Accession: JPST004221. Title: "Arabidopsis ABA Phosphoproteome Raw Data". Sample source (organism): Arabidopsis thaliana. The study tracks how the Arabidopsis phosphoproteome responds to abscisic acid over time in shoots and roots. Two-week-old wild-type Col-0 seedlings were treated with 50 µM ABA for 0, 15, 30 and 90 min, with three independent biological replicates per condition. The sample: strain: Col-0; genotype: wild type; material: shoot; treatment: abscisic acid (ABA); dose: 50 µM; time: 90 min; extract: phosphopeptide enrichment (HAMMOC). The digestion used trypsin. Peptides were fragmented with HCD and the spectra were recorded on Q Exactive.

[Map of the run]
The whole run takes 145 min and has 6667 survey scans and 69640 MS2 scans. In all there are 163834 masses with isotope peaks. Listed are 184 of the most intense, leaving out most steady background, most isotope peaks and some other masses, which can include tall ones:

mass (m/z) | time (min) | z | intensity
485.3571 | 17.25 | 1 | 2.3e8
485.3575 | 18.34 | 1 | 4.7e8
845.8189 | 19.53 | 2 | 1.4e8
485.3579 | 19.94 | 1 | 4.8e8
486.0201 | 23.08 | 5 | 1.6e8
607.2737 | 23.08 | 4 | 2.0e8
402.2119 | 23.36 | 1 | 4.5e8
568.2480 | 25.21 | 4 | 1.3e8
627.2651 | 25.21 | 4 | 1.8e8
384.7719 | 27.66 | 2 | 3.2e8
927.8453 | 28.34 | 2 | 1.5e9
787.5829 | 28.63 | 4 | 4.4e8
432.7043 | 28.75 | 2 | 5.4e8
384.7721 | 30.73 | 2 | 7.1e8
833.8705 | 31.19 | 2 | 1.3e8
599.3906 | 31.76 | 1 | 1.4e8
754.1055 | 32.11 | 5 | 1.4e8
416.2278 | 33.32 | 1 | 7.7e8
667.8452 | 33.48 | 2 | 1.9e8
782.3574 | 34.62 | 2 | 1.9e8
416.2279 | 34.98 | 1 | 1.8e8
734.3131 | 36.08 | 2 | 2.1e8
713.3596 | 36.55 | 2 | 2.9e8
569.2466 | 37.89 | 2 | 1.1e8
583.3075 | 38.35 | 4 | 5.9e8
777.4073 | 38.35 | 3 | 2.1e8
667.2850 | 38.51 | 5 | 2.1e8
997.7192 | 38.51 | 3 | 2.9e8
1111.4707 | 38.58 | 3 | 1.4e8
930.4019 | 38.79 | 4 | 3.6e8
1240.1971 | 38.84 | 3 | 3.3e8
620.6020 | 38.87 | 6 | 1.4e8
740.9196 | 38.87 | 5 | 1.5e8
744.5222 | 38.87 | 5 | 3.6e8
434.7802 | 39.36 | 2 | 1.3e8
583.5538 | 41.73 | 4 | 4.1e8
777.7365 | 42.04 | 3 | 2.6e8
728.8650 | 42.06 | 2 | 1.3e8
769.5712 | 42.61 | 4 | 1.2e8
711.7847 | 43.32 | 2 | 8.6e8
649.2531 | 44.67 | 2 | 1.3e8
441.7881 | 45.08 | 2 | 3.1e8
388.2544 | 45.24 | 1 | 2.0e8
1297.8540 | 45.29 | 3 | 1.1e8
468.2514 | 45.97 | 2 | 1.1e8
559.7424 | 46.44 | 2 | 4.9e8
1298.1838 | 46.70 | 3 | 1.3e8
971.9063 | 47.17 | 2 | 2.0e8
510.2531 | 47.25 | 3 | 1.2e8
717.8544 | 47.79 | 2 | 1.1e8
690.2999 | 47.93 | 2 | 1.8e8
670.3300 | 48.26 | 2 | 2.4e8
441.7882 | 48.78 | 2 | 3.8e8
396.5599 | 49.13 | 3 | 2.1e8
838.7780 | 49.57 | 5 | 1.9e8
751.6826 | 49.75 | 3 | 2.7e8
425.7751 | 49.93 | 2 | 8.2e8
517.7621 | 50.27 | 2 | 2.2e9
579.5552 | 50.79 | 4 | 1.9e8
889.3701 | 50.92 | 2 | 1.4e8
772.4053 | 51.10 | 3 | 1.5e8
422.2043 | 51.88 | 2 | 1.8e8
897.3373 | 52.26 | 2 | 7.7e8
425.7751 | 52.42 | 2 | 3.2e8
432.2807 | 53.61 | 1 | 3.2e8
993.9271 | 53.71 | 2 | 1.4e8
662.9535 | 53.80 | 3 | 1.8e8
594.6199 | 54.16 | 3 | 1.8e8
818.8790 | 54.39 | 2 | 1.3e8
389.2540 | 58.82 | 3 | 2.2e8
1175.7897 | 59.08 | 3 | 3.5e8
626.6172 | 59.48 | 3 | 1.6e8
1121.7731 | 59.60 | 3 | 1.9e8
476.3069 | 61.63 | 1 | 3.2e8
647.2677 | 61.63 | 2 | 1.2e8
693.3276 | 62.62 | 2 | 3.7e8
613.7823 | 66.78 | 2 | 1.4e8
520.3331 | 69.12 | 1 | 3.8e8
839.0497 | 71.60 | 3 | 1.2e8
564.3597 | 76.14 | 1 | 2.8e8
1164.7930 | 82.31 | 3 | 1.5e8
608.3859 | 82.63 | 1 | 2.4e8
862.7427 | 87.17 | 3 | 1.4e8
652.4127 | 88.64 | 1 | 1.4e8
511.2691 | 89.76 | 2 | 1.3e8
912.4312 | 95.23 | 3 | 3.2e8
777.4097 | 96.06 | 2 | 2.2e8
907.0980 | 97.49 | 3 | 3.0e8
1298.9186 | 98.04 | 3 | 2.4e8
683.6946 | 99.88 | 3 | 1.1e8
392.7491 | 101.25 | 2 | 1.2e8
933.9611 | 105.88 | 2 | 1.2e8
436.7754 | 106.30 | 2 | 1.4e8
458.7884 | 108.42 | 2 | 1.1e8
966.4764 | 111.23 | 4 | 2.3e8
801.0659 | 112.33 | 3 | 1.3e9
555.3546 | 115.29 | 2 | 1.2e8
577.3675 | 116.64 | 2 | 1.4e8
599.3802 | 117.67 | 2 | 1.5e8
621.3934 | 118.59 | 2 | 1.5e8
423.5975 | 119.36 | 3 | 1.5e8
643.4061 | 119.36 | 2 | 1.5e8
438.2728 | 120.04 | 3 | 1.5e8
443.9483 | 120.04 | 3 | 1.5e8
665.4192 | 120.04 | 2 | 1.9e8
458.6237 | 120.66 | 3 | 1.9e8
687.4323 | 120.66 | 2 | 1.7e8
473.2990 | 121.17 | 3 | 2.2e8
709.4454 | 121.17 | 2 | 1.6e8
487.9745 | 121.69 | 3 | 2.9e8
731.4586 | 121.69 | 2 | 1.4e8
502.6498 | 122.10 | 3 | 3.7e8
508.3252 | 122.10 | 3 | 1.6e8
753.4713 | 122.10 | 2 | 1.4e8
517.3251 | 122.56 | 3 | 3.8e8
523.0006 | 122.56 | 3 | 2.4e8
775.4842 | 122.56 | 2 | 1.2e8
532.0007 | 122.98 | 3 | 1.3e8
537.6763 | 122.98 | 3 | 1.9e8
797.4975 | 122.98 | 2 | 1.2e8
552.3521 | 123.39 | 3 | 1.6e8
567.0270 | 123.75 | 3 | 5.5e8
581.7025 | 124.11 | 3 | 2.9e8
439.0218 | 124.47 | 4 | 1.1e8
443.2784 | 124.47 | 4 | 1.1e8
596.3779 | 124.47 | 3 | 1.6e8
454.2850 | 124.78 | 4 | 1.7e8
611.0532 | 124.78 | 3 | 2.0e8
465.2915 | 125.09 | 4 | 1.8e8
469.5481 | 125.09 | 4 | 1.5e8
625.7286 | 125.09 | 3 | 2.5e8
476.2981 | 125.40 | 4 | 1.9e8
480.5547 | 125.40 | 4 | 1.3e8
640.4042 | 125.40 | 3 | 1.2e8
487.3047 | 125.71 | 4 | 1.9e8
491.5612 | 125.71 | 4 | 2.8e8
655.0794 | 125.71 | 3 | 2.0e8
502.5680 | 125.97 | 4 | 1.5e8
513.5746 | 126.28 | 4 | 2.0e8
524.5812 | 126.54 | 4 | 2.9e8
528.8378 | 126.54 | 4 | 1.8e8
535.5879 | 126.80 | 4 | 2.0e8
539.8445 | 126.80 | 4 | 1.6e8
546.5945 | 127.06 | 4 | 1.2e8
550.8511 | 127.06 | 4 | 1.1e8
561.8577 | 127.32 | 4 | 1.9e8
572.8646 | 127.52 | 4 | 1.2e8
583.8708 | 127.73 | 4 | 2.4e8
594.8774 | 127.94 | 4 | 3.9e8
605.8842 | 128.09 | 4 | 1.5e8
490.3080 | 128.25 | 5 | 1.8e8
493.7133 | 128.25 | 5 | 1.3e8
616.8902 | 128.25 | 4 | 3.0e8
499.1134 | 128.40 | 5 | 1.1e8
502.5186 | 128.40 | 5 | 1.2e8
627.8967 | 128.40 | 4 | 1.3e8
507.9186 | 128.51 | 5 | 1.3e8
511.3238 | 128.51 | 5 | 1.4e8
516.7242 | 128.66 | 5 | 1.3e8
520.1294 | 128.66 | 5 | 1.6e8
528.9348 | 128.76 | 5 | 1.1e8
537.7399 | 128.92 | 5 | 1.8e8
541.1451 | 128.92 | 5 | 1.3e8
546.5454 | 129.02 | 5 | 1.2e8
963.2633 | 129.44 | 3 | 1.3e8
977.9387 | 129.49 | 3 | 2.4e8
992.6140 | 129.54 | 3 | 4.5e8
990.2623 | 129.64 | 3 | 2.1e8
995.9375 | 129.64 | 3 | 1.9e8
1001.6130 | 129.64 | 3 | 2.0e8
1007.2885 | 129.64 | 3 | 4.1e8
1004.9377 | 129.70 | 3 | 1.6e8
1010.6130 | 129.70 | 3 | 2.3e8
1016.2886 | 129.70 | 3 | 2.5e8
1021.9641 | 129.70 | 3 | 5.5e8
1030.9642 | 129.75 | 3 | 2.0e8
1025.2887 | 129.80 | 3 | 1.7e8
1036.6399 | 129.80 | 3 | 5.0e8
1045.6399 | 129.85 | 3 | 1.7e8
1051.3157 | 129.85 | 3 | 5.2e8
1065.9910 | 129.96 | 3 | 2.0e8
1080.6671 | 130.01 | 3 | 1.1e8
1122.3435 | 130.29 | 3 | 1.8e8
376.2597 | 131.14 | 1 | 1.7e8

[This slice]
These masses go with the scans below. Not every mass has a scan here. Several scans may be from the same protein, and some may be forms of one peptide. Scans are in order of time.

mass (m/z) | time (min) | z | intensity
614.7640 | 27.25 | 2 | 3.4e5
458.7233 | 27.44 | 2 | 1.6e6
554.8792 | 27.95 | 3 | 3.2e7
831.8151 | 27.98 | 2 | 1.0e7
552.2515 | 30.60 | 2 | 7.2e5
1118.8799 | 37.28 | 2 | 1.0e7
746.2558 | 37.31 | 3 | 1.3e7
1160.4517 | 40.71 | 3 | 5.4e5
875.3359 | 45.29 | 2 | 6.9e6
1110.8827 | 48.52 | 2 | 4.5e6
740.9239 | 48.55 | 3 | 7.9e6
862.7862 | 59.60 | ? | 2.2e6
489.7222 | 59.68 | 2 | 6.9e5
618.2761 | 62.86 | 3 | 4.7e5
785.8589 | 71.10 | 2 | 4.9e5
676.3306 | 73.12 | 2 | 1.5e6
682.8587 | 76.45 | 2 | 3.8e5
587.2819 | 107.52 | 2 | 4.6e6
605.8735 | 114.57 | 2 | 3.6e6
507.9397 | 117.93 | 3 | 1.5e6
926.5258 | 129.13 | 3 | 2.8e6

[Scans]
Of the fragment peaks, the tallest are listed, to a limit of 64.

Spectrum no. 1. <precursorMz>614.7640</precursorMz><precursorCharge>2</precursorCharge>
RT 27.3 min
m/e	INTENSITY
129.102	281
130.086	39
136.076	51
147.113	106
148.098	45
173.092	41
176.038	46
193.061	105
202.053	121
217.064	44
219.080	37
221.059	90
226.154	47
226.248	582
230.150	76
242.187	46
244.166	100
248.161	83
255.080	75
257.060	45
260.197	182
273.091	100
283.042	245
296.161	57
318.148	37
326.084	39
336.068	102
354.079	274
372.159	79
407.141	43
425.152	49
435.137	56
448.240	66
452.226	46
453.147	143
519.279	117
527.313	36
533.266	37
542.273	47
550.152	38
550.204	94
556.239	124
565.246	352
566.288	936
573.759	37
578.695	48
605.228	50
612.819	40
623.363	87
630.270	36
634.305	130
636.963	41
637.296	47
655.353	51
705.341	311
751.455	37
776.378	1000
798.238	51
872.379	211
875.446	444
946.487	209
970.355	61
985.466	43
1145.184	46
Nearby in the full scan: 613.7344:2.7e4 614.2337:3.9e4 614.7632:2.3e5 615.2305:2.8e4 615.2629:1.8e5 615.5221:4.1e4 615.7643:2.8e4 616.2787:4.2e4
Candidate sequences:
1. C[Trioxidation]MAVAADAAETK [fairly confident]
Source protein: Fructose-1,6-bisphosphatase 1, chloroplastic (CFBP1, P25851)
Fragment annotation: 129.102 is y(1)-H2O | 130.086 is y(1)-NH3 | 147.113 is y(1) | 230.150 is y(2)-H2O | 248.161 is y(2) | 283.042 is b(2) | 326.084 is a(3) | 336.068 is b(3)-H2O | 354.079 is b(3) | 425.152 is a(4) | 435.137 is b(4)-H2O | 448.240 is y(4) | 453.147 is b(4) | 519.279 is y(5) | 634.305 is y(6) | 705.341 is y(7) | 776.378 is y(8) | 875.446 is y(9) | 946.487 is y(10)

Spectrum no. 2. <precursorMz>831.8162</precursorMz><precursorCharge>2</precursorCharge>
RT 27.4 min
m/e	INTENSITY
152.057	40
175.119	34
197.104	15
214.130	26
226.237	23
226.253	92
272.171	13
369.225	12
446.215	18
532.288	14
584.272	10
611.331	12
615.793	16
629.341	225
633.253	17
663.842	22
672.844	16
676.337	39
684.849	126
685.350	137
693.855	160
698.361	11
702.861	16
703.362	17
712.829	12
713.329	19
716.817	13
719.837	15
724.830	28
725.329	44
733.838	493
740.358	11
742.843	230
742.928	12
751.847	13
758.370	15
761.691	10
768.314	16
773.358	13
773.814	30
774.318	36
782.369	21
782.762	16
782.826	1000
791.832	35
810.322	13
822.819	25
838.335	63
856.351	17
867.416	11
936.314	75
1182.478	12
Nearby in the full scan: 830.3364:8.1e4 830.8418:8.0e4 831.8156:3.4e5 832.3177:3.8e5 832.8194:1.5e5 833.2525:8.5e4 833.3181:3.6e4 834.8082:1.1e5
Candidate sequences:
1. GRS[Phospho]YS[Phospho]RS[Phospho]PPPYR [leaning]
Source protein: Serine/arginine-rich splicing factor RSZ22 (RSZ22, O81126), if the peptide is right
Fragment annotation: 175.119 is y(1) | 197.104 is b(2)-NH3 | 214.130 is b(2) | 446.215 is b(4)-H3PO4 | 532.288 is y(4) | 629.341 is y(5) | 633.253 is y(9)-NH3++ | 698.361 is y(6)-H3PO4 | 782.826 is prec-H3PO4++ | 822.819 is prec-H2O++ | 936.314 is b(7)-H3PO4

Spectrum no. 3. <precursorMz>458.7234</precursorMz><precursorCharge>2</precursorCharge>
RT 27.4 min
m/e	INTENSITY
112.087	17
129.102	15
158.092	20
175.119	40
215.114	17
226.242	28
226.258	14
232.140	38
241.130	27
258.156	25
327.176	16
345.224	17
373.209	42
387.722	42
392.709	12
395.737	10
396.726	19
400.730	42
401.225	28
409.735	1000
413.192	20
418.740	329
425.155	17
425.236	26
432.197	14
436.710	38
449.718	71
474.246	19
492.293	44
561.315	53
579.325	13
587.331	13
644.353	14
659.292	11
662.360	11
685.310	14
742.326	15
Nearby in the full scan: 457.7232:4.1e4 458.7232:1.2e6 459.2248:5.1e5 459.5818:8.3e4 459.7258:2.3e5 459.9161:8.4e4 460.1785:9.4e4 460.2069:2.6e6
Candidate sequences:
1. TRS[Phospho]FLGR [confident]
Source protein: Dynamin-related protein 3B (DRP3B, Q8LFT2)
Fragment annotation: 112.087 is immonium R-NH3 | 158.092 is y(1)-NH3 | 175.119 is y(1) | 215.114 is y(2)-NH3 | 232.140 is y(2) | 241.130 is b(2)-NH3 | 258.156 is b(2) | 327.176 is b(3)-H3PO4 | 345.224 is y(3) | 409.735 is prec-H3PO4++ | 425.155 is b(3) | 449.718 is prec-H2O++ | 474.246 is b(4)-H3PO4 | 492.293 is y(4) | 561.315 is y(5)-H3PO4 | 587.331 is b(5)-H3PO4 | 644.353 is b(6)-H3PO4 | 659.292 is y(5) | 685.310 is b(5) | 742.326 is b(6)

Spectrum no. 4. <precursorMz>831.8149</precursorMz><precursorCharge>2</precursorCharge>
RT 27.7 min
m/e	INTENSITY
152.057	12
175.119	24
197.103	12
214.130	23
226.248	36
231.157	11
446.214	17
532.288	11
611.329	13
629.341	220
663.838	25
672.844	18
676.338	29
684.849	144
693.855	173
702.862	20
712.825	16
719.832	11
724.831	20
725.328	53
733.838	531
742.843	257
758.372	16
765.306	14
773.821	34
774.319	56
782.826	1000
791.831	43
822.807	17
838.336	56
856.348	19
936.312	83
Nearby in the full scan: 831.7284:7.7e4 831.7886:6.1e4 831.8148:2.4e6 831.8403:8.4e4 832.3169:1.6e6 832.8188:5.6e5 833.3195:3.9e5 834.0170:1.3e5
Candidate sequences:
1. GRS[Phospho]YS[Phospho]RS[Phospho]PPPYR [leaning]
2. GRS[Phospho]Y[Phospho]SRS[Phospho]PPPYR [doubtful]
Same sequence; the site is what is uncertain.
Source protein: Serine/arginine-rich splicing factor RSZ22 (RSZ22, O81126)
Fragment annotation under the best match: 175.119 is y(1) | 197.103 is b(2)-NH3 | 214.130 is b(2) | 446.214 is b(4)-H3PO4 | 532.288 is y(4) | 629.341 is y(5) | 782.826 is prec-H3PO4++ | 822.807 is prec-H2O++ | 936.312 is b(7)-H3PO4

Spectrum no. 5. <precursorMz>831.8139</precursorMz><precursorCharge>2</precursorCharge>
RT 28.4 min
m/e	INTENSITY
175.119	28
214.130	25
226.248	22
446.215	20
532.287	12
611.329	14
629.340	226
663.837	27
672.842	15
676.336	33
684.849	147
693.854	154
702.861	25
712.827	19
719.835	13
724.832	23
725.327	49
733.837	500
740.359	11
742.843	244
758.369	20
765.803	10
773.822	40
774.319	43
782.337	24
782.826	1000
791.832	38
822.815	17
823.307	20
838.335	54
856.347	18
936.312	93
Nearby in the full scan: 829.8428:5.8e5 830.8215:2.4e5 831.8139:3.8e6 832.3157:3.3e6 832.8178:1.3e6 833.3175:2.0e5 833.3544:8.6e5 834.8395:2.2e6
Candidate sequences:
1. GRS[Phospho]YS[Phospho]RS[Phospho]PPPYR [leaning]
2. GRS[Phospho]Y[Phospho]SRS[Phospho]PPPYR [doubtful]
Same sequence; the site is what is uncertain.
Source protein: Serine/arginine-rich splicing factor RSZ22 (RSZ22, O81126), if the peptide is right
Fragment annotation under the best match: 175.119 is y(1) | 214.130 is b(2) | 446.215 is b(4)-H3PO4 | 532.287 is y(4) | 629.340 is y(5) | 782.826 is prec-H3PO4++ | 822.815 is prec-H2O++ | 823.307 is prec-NH3++ | 936.312 is b(7)-H3PO4

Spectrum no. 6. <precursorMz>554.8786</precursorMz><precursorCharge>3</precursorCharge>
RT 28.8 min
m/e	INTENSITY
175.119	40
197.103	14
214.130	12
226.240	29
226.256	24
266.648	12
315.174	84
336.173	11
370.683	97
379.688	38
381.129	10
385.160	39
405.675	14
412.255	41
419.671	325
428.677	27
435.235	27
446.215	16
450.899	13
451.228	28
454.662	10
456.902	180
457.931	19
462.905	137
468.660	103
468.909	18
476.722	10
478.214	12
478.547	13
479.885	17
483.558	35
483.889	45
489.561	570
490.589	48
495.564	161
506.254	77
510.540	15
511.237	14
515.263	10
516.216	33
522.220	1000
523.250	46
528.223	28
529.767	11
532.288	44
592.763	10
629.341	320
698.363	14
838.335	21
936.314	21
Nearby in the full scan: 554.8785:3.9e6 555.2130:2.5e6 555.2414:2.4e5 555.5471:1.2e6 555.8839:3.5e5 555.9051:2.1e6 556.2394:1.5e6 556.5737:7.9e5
Candidate sequences:
1. GRS[Phospho]YS[Phospho]RS[Phospho]PPPYR [confident]
Source protein: Serine/arginine-rich splicing factor RSZ22 (RSZ22, O81126)
Fragment annotation: 175.119 is y(1) | 197.103 is b(2)-NH3 | 214.130 is b(2) | 266.648 is y(4)++ | 315.174 is y(5)++ | 381.129 is b(3) | 385.160 is b(6)-H3PO4++ | 435.235 is y(3) | 446.215 is b(4)-H3PO4 | 468.660 is b(7)-H3PO4++ | 476.722 is y(7)++ | 511.237 is y(8)-H3PO4++ | 515.263 is y(4)-NH3 | 522.220 is prec-H3PO4+++ | 532.288 is y(4) | 592.763 is y(9)-H3PO4++ | 629.341 is y(5) | 698.363 is y(6)-H3PO4 | 936.314 is b(7)-H3PO4

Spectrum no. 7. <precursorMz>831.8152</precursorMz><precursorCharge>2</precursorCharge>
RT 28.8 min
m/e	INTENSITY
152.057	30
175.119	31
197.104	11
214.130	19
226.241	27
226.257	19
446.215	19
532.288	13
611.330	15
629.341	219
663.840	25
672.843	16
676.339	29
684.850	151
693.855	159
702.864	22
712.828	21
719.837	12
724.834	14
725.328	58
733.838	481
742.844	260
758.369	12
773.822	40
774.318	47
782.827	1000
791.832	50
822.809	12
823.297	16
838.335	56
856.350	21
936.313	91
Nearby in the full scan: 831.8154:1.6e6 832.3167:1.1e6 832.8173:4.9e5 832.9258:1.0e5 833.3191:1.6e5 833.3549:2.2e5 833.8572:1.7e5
Same neutral mass as scan 6, at another charge and at about the same time. Recurring here: that scan's b(2), y(1), y(4) and y(5).
Candidate sequences:
1. GRS[Phospho]YS[Phospho]RS[Phospho]PPPYR [leaning]
Source protein: Serine/arginine-rich splicing factor RSZ22 (RSZ22, O81126), if the peptide is right
Fragment annotation: 175.119 is y(1) | 197.104 is b(2)-NH3 | 214.130 is b(2) | 446.215 is b(4)-H3PO4 | 532.288 is y(4) | 629.341 is y(5) | 782.827 is prec-H3PO4++ | 822.809 is prec-H2O++ | 823.297 is prec-NH3++ | 936.313 is b(7)-H3PO4

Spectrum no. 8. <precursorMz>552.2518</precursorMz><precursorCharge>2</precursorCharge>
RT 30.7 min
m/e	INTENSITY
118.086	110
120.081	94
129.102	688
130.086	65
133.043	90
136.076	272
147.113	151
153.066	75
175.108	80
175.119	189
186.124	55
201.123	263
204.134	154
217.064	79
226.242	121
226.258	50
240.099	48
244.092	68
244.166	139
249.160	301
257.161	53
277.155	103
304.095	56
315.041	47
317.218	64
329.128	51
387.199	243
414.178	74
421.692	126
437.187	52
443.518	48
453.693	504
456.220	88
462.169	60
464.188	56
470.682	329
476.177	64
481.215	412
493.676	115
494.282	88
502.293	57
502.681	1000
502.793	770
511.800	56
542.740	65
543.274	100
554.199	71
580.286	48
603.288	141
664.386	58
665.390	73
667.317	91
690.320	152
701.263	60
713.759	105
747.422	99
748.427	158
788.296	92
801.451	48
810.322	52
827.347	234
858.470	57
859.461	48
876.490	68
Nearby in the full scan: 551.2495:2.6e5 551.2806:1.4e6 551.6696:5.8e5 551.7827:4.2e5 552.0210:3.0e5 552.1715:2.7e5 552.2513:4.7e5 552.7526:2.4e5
Candidate sequences:
1. YLC[Carbamidomethyl]SVPNNH [confident]
Source protein: Periodic tryptophan protein 2 (PWP2, Q8VYZ5)
Fragment annotation: 133.043 is immonium C(cam) | 136.076 is immonium Y | 249.160 is a(2) | 277.155 is b(2) | 414.178 is y(7)++ | 437.187 is b(3) | 464.188 is y(4)-NH3 | 481.215 is y(4) | 580.286 is y(5) | 667.317 is y(6) | 810.322 is y(7)-NH3 | 827.347 is y(7)

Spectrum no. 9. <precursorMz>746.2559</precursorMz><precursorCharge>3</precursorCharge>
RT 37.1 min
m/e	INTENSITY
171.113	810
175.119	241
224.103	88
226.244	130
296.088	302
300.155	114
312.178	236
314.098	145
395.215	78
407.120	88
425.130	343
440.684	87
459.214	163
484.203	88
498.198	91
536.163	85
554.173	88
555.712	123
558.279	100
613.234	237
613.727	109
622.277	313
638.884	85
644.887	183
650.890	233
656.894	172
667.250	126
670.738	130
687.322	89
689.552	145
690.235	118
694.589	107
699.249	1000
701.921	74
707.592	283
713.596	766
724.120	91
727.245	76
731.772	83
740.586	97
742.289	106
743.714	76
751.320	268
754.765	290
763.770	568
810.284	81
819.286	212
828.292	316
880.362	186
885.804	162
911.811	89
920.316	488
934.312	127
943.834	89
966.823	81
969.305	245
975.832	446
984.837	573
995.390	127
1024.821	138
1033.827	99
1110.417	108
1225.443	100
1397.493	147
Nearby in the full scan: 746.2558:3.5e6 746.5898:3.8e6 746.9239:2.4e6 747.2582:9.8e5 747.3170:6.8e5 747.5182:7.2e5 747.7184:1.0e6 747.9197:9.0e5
Candidate sequences:
1. GLES[Phospho]DEEGDDDDEEYM[Oxidation]HR [confident]
Source protein: Periodic tryptophan protein 2 (PWP2, Q8VYZ5)
Fragment annotation: 171.113 is b(2) | 175.119 is y(1) | 300.155 is b(3) | 312.178 is y(2) | 395.215 is y(3)-CH4SO | 440.684 is y(6)++ | 459.214 is y(3) | 484.203 is b(5)-H3PO4 | 498.198 is y(7)++ | 555.712 is y(8)++ | 558.279 is y(4)-CH4SO | 622.277 is y(4) | 667.250 is y(11)-CH4SO++ | 670.738 is y(10)++ | 687.322 is y(5)-CH4SO | 689.552 is y(16)+++ | 699.249 is y(11)++ | 713.596 is prec-H3PO4+++ | 727.245 is y(17)+++ | 731.772 is y(12)-CH4SO++ | 740.586 is prec-NH3+++ | 742.289 is b(7)-H3PO4 | 751.320 is y(5) | 754.765 is y(12)-H2O++ | 763.770 is y(12)++ | 819.286 is y(13)-H2O++ | 828.292 is y(13)++ | 880.362 is y(6) | 885.804 is y(14)++ | 920.316 is y(15)-H3PO4++ | 969.305 is y(15)++ | 984.837 is y(16)-H3PO4++ | 995.390 is y(7) | 1024.821 is y(16)-H2O++ | 1033.827 is y(16)++ | 1110.417 is y(8) | 1225.443 is y(9) | 1397.493 is y(11)

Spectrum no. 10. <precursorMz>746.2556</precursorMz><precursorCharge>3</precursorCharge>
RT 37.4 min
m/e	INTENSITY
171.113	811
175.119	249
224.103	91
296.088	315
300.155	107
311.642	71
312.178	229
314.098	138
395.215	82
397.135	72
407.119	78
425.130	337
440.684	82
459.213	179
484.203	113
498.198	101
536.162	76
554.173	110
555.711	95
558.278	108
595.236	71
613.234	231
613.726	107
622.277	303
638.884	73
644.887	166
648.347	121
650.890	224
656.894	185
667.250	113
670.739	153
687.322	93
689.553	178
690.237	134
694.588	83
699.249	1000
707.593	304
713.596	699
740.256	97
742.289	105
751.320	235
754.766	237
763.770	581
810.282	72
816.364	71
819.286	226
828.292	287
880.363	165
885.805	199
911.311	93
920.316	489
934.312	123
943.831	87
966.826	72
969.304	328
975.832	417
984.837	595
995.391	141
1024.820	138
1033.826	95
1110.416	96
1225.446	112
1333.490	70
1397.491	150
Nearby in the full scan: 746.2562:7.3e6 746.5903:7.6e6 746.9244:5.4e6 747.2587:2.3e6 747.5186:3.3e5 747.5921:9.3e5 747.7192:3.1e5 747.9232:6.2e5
The same precursor as scan 9 and at about the same time. The peaks in common include scan 9's y(11), y(11)++, y(12)++, y(13)++, y(14)++, y(15)++, y(16)++ and y(16)+++.
Candidate sequences:
1. GLES[Phospho]DEEGDDDDEEYM[Oxidation]HR [confident]
Source protein: Periodic tryptophan protein 2 (PWP2, Q8VYZ5)
Fragment annotation: 171.113 is b(2) | 175.119 is y(1) | 300.155 is b(3) | 311.642 is y(4)++ | 312.178 is y(2) | 395.215 is y(3)-CH4SO | 440.684 is y(6)++ | 459.213 is y(3) | 484.203 is b(5)-H3PO4 | 498.198 is y(7)++ | 555.711 is y(8)++ | 558.278 is y(4)-CH4SO | 622.277 is y(4) | 667.250 is y(11)-CH4SO++ | 670.739 is y(10)++ | 687.322 is y(5)-CH4SO | 689.553 is y(16)+++ | 699.249 is y(11)++ | 713.596 is prec-H3PO4+++ | 740.256 is prec-H2O+++ | 742.289 is b(7)-H3PO4 | 751.320 is y(5) | 754.766 is y(12)-H2O++ | 763.770 is y(12)++ | 816.364 is y(6)-CH4SO | 819.286 is y(13)-H2O++ | 828.292 is y(13)++ | 880.363 is y(6) | 885.805 is y(14)++ | 920.316 is y(15)-H3PO4++ | 969.304 is y(15)++ | 984.837 is y(16)-H3PO4++ | 995.391 is y(7) | 1024.820 is y(16)-H2O++ | 1033.826 is y(16)++ | 1110.416 is y(8) | 1225.446 is y(9) | 1333.490 is y(11)-CH4SO | 1397.491 is y(11)

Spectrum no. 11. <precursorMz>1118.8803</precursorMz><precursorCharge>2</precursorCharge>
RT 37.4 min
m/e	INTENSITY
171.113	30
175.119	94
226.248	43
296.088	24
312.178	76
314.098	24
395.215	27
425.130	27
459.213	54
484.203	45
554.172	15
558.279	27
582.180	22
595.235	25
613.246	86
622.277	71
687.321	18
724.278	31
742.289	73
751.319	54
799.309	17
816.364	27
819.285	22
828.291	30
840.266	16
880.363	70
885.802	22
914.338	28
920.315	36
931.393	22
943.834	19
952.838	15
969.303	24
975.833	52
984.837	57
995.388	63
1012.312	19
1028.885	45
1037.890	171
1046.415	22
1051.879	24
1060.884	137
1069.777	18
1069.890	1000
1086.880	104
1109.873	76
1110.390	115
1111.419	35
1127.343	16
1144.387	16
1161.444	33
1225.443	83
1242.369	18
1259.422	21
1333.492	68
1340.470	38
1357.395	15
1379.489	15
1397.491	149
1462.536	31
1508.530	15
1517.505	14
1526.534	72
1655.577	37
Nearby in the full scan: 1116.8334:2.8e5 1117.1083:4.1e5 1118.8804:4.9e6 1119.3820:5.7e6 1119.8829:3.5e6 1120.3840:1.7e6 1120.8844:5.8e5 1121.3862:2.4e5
The same neutral mass as scan 9, in a different charge state and at about the same time. The peaks in common include scan 9's y(5), y(6), y(7), y(9), y(11), y(13)++, y(14)++ and y(15)++.
Candidate sequences:
1. GLES[Phospho]DEEGDDDDEEYM[Oxidation]HR [confident]
Source protein: Periodic tryptophan protein 2 (PWP2, Q8VYZ5)
Fragment annotation: 171.113 is b(2) | 175.119 is y(1) | 312.178 is y(2) | 395.215 is y(3)-CH4SO | 459.213 is y(3) | 484.203 is b(5)-H3PO4 | 558.279 is y(4)-CH4SO | 582.180 is b(5) | 613.246 is b(6)-H3PO4 | 622.277 is y(4) | 687.321 is y(5)-CH4SO | 742.289 is b(7)-H3PO4 | 751.319 is y(5) | 799.309 is b(8)-H3PO4 | 816.364 is y(6)-CH4SO | 819.285 is y(13)-H2O++ | 828.291 is y(13)++ | 840.266 is b(7) | 880.363 is y(6) | 885.802 is y(14)++ | 914.338 is b(9)-H3PO4 | 920.315 is y(15)-H3PO4++ | 931.393 is y(7)-CH4SO | 969.303 is y(15)++ | 984.837 is y(16)-H3PO4++ | 995.388 is y(7) | 1012.312 is b(9) | 1046.415 is y(8)-CH4SO | 1069.890 is prec-H3PO4++ | 1086.880 is prec-CH4SO++ | 1109.873 is prec-H2O++ | 1127.343 is b(10) | 1144.387 is b(11)-H3PO4 | 1161.444 is y(9)-CH4SO | 1225.443 is y(9) | 1242.369 is b(11) | 1259.422 is b(12)-H3PO4 | 1333.492 is y(11)-CH4SO | 1340.470 is y(10) | 1357.395 is b(12) | 1379.489 is y(11)-H2O | 1397.491 is y(11) | 1462.536 is y(12)-CH4SO | 1508.530 is y(12)-H2O | 1517.505 is b(14)-H3PO4 | 1526.534 is y(12) | 1655.577 is y(13)

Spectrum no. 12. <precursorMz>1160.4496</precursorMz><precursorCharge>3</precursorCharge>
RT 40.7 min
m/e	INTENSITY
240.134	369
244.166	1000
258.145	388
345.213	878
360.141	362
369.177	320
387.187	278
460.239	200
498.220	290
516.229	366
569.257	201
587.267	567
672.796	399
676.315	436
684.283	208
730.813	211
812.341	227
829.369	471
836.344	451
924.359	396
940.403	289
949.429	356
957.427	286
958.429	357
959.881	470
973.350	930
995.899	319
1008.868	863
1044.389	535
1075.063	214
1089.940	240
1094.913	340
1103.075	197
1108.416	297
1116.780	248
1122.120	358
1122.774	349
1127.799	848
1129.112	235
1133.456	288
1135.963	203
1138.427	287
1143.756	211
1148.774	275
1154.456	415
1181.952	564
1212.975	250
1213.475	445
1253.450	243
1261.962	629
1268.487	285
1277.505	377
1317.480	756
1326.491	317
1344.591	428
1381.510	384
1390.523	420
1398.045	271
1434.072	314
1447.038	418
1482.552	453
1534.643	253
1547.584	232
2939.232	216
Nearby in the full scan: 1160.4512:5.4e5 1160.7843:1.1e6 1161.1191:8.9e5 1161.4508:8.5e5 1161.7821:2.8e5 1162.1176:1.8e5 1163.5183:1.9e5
Candidate sequences:
1. GVTEEANQQC[Carbamidomethyl]SSTAAGM[Oxidation]S[Phospho]DDGNSHLC[Carbamidomethyl]SEDTPK [confident]
Source protein: Protein TRANSPARENT TESTA 9 (TT9, Q8W4P9)
Fragment annotation: 240.134 is b(3)-H2O | 244.166 is y(2) | 258.145 is b(3) | 345.213 is y(3) | 360.141 is TEE internal | 369.177 is b(4)-H2O | 387.187 is b(4) | 460.239 is y(4) | 498.220 is b(5)-H2O | 516.229 is b(5) | 569.257 is b(6)-H2O | 587.267 is b(6) | 672.796 is y(12)++ | 676.315 is y(6) | 684.283 is b(7)-NH3 | 812.341 is b(8)-NH3 | 829.369 is b(8) | 836.344 is y(7) | 924.359 is y(17)-H3PO4++ | 940.403 is b(9)-NH3 | 949.429 is y(8) | 957.427 is b(9) | 959.881 is y(18)-H3PO4++ | 973.350 is y(17)++ | 1008.868 is y(18)++ | 1044.389 is y(19)++ | 1094.913 is y(20)++ | 1108.416 is y(30)+++ | 1127.799 is prec-H3PO4+++ | 1138.427 is y(21)++ | 1181.952 is y(22)++ | 1212.975 is y(23)-H3PO4++ | 1213.475 is y(23)-H3PO4++ isotope | 1253.450 is y(23)-NH3++ | 1261.962 is y(23)++ | 1317.480 is y(24)-NH3++ | 1344.591 is y(12) | 1381.510 is y(25)-NH3++ | 1398.045 is y(26)-H3PO4++ | 1447.038 is y(26)++ | 1482.552 is y(27)++ | 1534.643 is b(15)

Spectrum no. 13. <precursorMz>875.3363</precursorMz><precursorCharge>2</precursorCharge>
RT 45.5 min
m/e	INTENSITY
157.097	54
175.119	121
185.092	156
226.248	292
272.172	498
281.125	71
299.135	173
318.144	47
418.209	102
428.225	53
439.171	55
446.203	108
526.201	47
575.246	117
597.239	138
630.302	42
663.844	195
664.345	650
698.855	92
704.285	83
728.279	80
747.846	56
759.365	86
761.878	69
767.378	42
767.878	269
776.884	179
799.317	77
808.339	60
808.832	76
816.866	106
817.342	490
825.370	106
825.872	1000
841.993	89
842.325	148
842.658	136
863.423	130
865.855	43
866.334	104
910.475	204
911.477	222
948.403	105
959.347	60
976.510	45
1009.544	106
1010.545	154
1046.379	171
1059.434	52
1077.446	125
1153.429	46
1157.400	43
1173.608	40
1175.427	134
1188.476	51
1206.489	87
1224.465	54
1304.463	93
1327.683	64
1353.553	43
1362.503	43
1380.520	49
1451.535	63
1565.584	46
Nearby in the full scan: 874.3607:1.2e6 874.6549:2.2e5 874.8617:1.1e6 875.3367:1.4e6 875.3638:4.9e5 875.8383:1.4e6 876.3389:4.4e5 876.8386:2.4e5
Candidate sequences: unidentified

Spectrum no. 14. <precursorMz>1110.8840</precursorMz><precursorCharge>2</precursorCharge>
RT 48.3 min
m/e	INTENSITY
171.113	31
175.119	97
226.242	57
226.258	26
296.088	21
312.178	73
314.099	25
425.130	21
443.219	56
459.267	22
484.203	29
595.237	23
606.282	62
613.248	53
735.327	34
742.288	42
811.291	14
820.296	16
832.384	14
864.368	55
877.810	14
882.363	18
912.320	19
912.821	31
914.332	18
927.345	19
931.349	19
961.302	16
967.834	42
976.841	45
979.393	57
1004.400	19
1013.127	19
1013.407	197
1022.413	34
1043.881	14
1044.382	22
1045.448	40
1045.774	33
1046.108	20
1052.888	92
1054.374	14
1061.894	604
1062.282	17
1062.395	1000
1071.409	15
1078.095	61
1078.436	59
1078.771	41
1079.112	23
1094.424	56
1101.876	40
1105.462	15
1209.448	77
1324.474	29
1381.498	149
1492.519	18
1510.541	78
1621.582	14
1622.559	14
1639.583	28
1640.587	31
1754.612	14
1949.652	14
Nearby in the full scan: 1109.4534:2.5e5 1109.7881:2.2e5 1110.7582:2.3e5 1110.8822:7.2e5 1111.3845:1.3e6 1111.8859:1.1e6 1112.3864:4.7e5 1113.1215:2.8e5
Compared with scan 10, this peptide measures about 15.99 Da lighter. Recurring here: scan 10's b(2), y(1) and y(2). Moved by the same mass: scan 10's y(3) to 443.219, y(4) to 606.282, y(5) to 735.327, y(6) to 864.368, y(7) to 979.393.
Candidate sequences:
1. GLES[Phospho]DEEGDDDDEEYMHR [confident]
Source protein: Periodic tryptophan protein 2 (PWP2, Q8VYZ5)
Fragment annotation: 171.113 is b(2) | 175.119 is y(1) | 312.178 is y(2) | 443.219 is y(3) | 484.203 is b(5)-H3PO4 | 606.282 is y(4) | 613.248 is b(6)-H3PO4 | 735.327 is y(5) | 742.288 is b(7)-H3PO4 | 811.291 is y(13)-H2O++ | 820.296 is y(13)++ | 864.368 is y(6) | 877.810 is y(14)++ | 912.320 is y(15)-H3PO4++ | 912.821 is y(15)-H3PO4++ isotope | 914.332 is b(9)-H3PO4 | 961.302 is y(15)++ | 976.841 is y(16)-H3PO4++ | 979.393 is y(7) | 1061.894 is prec-H3PO4++ | 1062.395 is prec-H3PO4++ isotope | 1094.424 is y(8) | 1101.876 is prec-H2O++ | 1209.448 is y(9) | 1324.474 is y(10) | 1381.498 is y(11) | 1492.519 is y(12)-H2O | 1510.541 is y(12) | 1621.582 is y(13)-H2O | 1622.559 is y(13)-NH3 | 1639.583 is y(13) | 1640.587 is y(13) isotope | 1754.612 is y(14)

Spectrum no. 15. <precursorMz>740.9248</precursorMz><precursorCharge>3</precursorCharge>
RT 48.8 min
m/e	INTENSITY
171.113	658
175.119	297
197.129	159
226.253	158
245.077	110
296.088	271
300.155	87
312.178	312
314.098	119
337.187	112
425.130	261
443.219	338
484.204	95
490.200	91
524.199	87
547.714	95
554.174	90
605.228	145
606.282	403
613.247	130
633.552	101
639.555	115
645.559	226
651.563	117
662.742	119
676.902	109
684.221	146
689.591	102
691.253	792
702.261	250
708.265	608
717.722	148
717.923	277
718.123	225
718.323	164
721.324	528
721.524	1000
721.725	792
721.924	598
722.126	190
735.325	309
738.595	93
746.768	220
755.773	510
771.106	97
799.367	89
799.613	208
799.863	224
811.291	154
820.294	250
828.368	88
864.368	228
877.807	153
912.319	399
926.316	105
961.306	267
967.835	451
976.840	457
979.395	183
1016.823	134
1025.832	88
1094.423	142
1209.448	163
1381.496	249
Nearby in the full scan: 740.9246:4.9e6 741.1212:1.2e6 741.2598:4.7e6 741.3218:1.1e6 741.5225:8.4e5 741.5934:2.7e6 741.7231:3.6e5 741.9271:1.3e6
Same neutral mass as scan 14, in a different charge state and at about the same time. Recurring here: that scan's y(6), y(7), y(8), y(9), y(11), y(13)++, y(14)++ and y(15)++.
Candidate sequences:
1. GLES[Phospho]DEEGDDDDEEYMHR [confident]
Source protein: Periodic tryptophan protein 2 (PWP2, Q8VYZ5)
Fragment annotation: 171.113 is b(2) | 175.119 is y(1) | 245.077 is DE internal | 300.155 is b(3) | 312.178 is y(2) | 443.219 is y(3) | 484.204 is b(5)-H3PO4 | 490.200 is y(7)++ | 547.714 is y(8)++ | 605.228 is y(9)++ | 606.282 is y(4) | 613.247 is b(6)-H3PO4 | 662.742 is y(10)++ | 684.221 is y(16)+++ | 691.253 is y(11)++ | 708.265 is prec-H3PO4+++ | 735.325 is y(5) | 746.768 is y(12)-H2O++ | 755.773 is y(12)++ | 811.291 is y(13)-H2O++ | 820.294 is y(13)++ | 864.368 is y(6) | 877.807 is y(14)++ | 912.319 is y(15)-H3PO4++ | 961.306 is y(15)++ | 976.840 is y(16)-H3PO4++ | 979.395 is y(7) | 1016.823 is y(16)-H2O++ | 1025.832 is y(16)++ | 1094.423 is y(8) | 1209.448 is y(9) | 1381.496 is y(11)

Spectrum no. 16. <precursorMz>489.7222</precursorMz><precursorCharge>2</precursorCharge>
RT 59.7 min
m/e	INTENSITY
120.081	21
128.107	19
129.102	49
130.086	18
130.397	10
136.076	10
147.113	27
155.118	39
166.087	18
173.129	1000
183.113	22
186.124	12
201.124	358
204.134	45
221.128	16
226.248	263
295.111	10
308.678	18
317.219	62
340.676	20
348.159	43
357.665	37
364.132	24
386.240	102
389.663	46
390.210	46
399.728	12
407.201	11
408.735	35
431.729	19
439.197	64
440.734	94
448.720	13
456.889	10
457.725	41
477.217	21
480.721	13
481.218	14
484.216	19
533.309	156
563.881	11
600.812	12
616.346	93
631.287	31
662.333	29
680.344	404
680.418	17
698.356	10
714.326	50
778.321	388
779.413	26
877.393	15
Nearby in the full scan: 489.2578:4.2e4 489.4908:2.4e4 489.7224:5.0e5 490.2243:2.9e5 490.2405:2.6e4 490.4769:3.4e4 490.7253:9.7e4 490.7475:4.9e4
Candidate sequences:
1. TVM[Oxidation]FS[Phospho]LGK [confident]
Source protein: Calmodulin-like protein 12 (CML12, P25071)
Fragment annotation: 120.081 is immonium F | 129.102 is y(1)-H2O | 130.086 is y(1)-NH3 | 147.113 is y(1) | 173.129 is a(2) | 183.113 is b(2)-H2O | 186.124 is y(2)-H2O | 201.124 is b(2) | 204.134 is y(2) | 295.111 is M[Oxidation]F internal | 317.219 is y(3) | 340.676 is y(6)-H3PO4++ | 348.159 is b(3) | 357.665 is y(6)-CH4SO++ | 386.240 is y(4)-H3PO4 | 389.663 is y(6)++ | 390.210 is y(7)-H3PO4++ | 407.201 is y(7)-CH4SO++ | 439.197 is y(7)++ | 440.734 is prec-H3PO4++ | 457.725 is prec-CH4SO++ | 477.217 is b(4)-H2O | 480.721 is prec-H2O++ | 481.218 is prec-H2O++ isotope | 484.216 is y(4) | 533.309 is y(5)-H3PO4 | 631.287 is y(5) | 680.344 is y(6)-H3PO4 | 714.326 is y(6)-CH4SO | 778.321 is y(6) | 779.413 is y(7)-H3PO4 | 877.393 is y(7)

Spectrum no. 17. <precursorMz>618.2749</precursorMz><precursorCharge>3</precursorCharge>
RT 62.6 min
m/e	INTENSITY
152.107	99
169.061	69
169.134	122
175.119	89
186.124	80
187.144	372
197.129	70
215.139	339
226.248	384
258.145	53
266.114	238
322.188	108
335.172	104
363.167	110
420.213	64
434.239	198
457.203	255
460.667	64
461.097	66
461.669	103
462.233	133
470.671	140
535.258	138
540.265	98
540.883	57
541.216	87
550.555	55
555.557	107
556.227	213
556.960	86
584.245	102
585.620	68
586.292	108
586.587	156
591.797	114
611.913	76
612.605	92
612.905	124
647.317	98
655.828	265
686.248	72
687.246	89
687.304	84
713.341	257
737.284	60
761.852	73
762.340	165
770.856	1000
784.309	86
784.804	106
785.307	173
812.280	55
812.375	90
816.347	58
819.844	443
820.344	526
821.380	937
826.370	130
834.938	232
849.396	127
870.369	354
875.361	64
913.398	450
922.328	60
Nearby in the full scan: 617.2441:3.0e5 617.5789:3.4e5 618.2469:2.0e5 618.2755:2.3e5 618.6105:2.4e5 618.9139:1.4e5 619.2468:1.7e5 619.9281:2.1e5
Candidate sequences:
1. LTDDQITEYRES[Phospho]FR [fairly confident]
2. LTDDQIT[Phospho]EYRESFR [doubtful]
Same sequence; the site is what is uncertain.
Source protein: Calmodulin-like protein 12 (CML12, P25071)
Fragment annotation under the best match: 175.119 is y(1) | 187.144 is a(2) | 197.129 is b(2)-H2O | 215.139 is b(2) | 322.188 is y(2) | 420.213 is y(6)-H3PO4++ | 535.258 is y(8)-H3PO4++ | 556.227 is b(5)-NH3 | 584.245 is y(8)++ | 585.620 is prec-H3PO4+++ | 591.797 is y(9)-H3PO4++ | 612.605 is prec-NH3+++ | 655.828 is y(10)-H3PO4++ | 713.341 is y(11)-H3PO4++ | 770.856 is y(12)-H3PO4++ | 819.844 is y(12)++ | 820.344 is y(12)++ isotope | 821.380 is y(13)-H3PO4++ | 870.369 is y(13)++

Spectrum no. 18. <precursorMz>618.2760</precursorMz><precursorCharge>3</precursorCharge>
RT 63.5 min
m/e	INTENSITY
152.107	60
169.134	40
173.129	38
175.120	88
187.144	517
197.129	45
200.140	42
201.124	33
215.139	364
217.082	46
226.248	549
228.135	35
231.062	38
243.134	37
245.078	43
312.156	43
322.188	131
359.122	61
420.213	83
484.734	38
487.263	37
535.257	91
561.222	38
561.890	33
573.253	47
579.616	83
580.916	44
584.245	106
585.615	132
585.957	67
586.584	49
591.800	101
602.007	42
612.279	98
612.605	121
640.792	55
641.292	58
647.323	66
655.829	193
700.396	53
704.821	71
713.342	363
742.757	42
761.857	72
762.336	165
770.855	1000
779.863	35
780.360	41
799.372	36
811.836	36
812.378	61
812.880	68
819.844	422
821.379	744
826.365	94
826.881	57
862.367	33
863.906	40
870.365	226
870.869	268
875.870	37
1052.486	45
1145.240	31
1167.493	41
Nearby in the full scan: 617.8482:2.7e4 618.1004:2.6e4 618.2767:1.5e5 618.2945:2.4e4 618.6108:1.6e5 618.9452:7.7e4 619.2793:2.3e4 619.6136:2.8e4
The same precursor as scan 17. The peaks in common include that scan's b(2), y(1), y(2), y(8)++, y(12)++ and y(13)++.
Candidate sequences:
1. LTDDQITEYRES[Phospho]FR [confident]
Source protein: Calmodulin-like protein 12 (CML12, P25071)
Fragment annotation: 175.120 is y(1) | 187.144 is a(2) | 197.129 is b(2)-H2O | 215.139 is b(2) | 217.082 is TD internal | 231.062 is DD internal | 312.156 is b(3)-H2O | 322.188 is y(2) | 359.122 is DDQ internal | 420.213 is y(6)-H3PO4++ | 484.734 is y(7)-H3PO4++ | 535.257 is y(8)-H3PO4++ | 573.253 is b(5) | 584.245 is y(8)++ | 585.615 is prec-H3PO4+++ | 591.800 is y(9)-H3PO4++ | 612.279 is prec-H2O+++ | 612.605 is prec-NH3+++ | 640.792 is y(9)++ | 641.292 is y(9)++ isotope | 655.829 is y(10)-H3PO4++ | 704.821 is y(10)++ | 713.342 is y(11)-H3PO4++ | 762.336 is y(11)++ | 770.855 is y(12)-H3PO4++ | 819.844 is y(12)++ | 821.379 is y(13)-H3PO4++ | 870.365 is y(13)++ | 870.869 is y(13)++ isotope | 1167.493 is y(8)

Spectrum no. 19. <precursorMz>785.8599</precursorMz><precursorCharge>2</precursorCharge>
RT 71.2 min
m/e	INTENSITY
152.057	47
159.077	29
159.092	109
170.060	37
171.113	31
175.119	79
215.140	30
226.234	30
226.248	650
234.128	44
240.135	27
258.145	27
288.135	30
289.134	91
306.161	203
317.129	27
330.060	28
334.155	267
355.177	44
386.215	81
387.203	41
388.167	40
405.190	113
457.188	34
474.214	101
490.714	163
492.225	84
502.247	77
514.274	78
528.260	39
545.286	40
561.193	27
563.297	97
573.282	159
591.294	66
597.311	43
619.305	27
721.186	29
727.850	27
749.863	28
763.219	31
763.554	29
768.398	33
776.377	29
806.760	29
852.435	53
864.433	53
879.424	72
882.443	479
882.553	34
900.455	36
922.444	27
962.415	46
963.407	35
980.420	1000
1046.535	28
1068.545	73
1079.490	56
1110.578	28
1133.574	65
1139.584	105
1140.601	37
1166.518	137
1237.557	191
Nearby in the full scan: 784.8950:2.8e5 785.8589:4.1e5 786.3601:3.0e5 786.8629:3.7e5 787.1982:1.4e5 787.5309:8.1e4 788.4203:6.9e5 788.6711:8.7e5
Candidate sequences:
1. WFASVPTST[Phospho]QPNR [fairly confident]
2. WFASVPTS[Phospho]TQPNR [doubtful]
Same sequence; the site is what is uncertain.
Source protein: Non-specific phospholipase C1 (NPC1, Q8L7Y9)
Fragment annotation under the best match: 159.077 is AS internal | 159.092 is immonium W | 175.119 is y(1) | 240.135 is ASV-H2O internal | 258.145 is ASV internal | 306.161 is a(2) | 334.155 is b(2) | 386.215 is y(3) | 405.190 is b(3) | 474.214 is b(4)-H2O | 490.714 is y(8)++ | 492.225 is b(4) | 514.274 is y(4) | 563.297 is a(5) | 573.282 is b(5)-H2O | 591.294 is b(5) | 597.311 is y(5)-H3PO4 | 882.443 is y(8)-H3PO4 | 962.415 is y(8)-H2O | 980.420 is y(8) | 1068.545 is y(10)-H3PO4 | 1079.490 is y(9) | 1139.584 is y(11)-H3PO4 | 1166.518 is y(10) | 1237.557 is y(11)

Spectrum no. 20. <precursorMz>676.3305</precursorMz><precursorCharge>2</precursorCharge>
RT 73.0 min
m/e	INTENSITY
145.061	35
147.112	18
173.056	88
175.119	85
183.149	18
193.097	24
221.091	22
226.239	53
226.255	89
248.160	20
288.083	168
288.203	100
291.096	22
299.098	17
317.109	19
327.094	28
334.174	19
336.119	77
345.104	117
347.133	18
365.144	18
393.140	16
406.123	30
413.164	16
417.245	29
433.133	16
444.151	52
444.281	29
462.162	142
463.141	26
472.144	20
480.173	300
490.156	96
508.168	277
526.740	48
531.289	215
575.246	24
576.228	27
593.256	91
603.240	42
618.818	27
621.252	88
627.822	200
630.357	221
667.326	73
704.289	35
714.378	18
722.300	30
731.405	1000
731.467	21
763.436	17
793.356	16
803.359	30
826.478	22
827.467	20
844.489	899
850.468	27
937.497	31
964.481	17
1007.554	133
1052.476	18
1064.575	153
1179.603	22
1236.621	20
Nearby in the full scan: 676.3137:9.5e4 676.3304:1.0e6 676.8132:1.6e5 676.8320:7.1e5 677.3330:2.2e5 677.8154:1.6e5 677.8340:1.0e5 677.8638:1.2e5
Candidate sequences:
1. N[Deamidated]GDGYITVNELR [confident]
Source protein: Calmodulin-like protein 12 (CML12, P25071)
Fragment annotation: 145.061 is a(2) | 173.056 is b(2) | 175.119 is y(1) | 193.097 is GY-CO internal | 221.091 is GY internal | 288.083 is b(3) | 288.203 is y(2) | 317.109 is a(4) | 327.094 is b(4)-H2O | 334.174 is GYI internal | 336.119 is DGY internal | 345.104 is b(4) | 393.140 is GDGY internal | 417.245 is y(3) | 480.173 is a(5) | 490.156 is b(5)-H2O | 508.168 is b(5) | 531.289 is y(4) | 593.256 is a(6) | 603.240 is b(6)-H2O | 618.818 is y(11)++ | 621.252 is b(6) | 630.357 is y(5) | 667.326 is prec-H2O++ | 704.289 is b(7)-H2O | 714.378 is y(6)-NH3 | 722.300 is b(7) | 731.405 is y(6) | 803.359 is b(8)-H2O | 826.478 is y(7)-H2O | 827.467 is y(7)-NH3 | 844.489 is y(7) | 1007.554 is y(8) | 1064.575 is y(9) | 1179.603 is y(10) | 1236.621 is y(11)

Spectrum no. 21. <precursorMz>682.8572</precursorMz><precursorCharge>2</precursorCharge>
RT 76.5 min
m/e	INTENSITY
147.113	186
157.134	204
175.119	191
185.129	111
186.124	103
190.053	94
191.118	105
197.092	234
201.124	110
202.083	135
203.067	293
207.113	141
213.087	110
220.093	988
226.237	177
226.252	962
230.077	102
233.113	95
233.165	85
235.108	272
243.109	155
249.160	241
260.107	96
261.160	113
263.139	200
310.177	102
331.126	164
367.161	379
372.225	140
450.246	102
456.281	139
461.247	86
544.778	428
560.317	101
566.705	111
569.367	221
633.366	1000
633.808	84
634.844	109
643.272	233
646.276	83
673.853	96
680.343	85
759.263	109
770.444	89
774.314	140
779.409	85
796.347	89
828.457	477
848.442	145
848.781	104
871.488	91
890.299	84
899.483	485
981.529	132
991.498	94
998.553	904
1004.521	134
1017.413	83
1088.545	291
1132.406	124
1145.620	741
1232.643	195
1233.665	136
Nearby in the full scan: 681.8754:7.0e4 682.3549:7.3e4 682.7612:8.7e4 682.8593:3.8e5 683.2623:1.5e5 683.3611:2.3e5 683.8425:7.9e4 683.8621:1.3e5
Candidate sequences:
1. KLDVISNEVFSN [confident]
Source protein: Fructose-1,6-bisphosphatase 1, chloroplastic (CFBP1, P25851)
Fragment annotation: 202.083 is y(2)-H2O | 203.067 is y(2)-NH3 | 220.093 is y(2) | 331.126 is SNE internal | 367.161 is y(3) | 450.246 is b(8)++ | 456.281 is b(4) | 569.367 is b(5) | 673.853 is prec-H2O++ | 770.444 is b(7) | 796.347 is y(7) | 871.488 is a(8) | 899.483 is b(8) | 981.529 is b(9)-NH3 | 998.553 is b(9) | 1145.620 is b(10) | 1232.643 is b(11)

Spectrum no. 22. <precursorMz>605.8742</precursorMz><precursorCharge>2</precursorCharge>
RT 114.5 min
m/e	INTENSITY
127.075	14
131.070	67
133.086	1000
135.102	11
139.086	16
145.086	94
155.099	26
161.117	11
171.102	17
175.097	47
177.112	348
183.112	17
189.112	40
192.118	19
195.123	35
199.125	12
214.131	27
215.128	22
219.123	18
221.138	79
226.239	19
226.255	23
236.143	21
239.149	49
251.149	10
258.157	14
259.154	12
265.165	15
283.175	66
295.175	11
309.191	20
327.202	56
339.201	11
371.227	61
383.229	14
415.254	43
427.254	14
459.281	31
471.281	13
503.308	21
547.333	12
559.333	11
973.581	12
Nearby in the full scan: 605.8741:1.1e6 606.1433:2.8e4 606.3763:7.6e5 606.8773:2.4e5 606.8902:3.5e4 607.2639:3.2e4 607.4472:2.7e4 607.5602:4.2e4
Candidate sequences: none found

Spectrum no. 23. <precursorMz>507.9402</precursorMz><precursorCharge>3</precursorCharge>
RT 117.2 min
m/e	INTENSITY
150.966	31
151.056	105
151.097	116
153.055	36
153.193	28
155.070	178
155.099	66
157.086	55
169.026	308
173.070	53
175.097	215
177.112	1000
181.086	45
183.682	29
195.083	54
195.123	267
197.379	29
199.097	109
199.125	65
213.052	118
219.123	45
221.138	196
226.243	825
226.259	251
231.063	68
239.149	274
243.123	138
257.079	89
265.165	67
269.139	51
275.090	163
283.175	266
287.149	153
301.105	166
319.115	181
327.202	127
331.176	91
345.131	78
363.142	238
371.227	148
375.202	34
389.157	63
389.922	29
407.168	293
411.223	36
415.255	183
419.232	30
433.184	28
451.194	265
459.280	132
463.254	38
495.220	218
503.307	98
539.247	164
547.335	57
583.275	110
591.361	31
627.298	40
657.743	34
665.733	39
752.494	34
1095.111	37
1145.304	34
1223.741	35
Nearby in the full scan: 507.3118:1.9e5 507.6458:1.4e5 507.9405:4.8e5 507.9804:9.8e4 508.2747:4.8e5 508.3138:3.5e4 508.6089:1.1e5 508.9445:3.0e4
Candidate sequences: unknown

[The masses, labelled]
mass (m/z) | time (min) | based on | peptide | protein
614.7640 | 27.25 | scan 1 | C[Trioxidation]MAVAADAAETK | CFBP1
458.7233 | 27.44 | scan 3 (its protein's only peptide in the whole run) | TRS[Phospho]FLGR | DRP3B (rests on one peptide)
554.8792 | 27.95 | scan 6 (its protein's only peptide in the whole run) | GRS[Phospho]YS[Phospho]RS[Phospho]PPPYR | RSZ22 (rests on one peptide)
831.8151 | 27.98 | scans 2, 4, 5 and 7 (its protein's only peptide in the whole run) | GRS[Phospho]YS[Phospho]RS[Phospho]PPPYR (site uncertain) | RSZ22 (rests on one peptide)
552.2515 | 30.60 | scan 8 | YLC[Carbamidomethyl]SVPNNH | PWP2
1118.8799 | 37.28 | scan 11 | GLES[Phospho]DEEGDDDDEEYM[Oxidation]HR | PWP2
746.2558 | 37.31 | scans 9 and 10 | GLES[Phospho]DEEGDDDDEEYM[Oxidation]HR | PWP2
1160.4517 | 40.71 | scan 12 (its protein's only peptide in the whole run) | GVTEEANQQC[Carbamidomethyl]SSTAAGM[Oxidation]S[Phospho]DDGNSHLC[Carbamidomethyl]SEDTPK | TT9 (rests on one peptide)
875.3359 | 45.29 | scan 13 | unknown | -
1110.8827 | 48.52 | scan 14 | GLES[Phospho]DEEGDDDDEEYMHR | PWP2
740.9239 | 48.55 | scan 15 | GLES[Phospho]DEEGDDDDEEYMHR | PWP2
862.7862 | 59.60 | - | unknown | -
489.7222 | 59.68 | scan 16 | TVM[Oxidation]FS[Phospho]LGK | CML12
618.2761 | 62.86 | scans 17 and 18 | LTDDQITEYRES[Phospho]FR | CML12
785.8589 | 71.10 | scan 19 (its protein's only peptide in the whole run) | WFASVPTST[Phospho]QPNR (site uncertain) | NPC1 (rests on one peptide)
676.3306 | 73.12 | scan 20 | N[Deamidated]GDGYITVNELR | CML12
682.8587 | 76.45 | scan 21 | KLDVISNEVFSN | CFBP1
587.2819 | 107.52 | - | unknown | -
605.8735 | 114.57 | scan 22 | unknown | -
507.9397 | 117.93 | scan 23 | unknown | -
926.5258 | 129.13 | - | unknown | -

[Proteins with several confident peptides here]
- Scans 1 and 21: 2 peptides of Fructose-1,6-bisphosphatase 1, chloroplastic (CFBP1, P25851). These scans cover residues 58-69 and 142-153 of its 417 residues.
- Scans 8, 9, 10, 11, 14 and 15: 2 peptides of Periodic tryptophan protein 2 (PWP2, Q8VYZ5). These scans cover residues 272-289 and 892-900 of its 900 residues.
- Scans 16, 17, 18 and 20: 3 peptides of Calmodulin-like protein 12 (CML12, P25071). These scans cover residues 5-18, 124-131 and 202-213 of its 324 residues.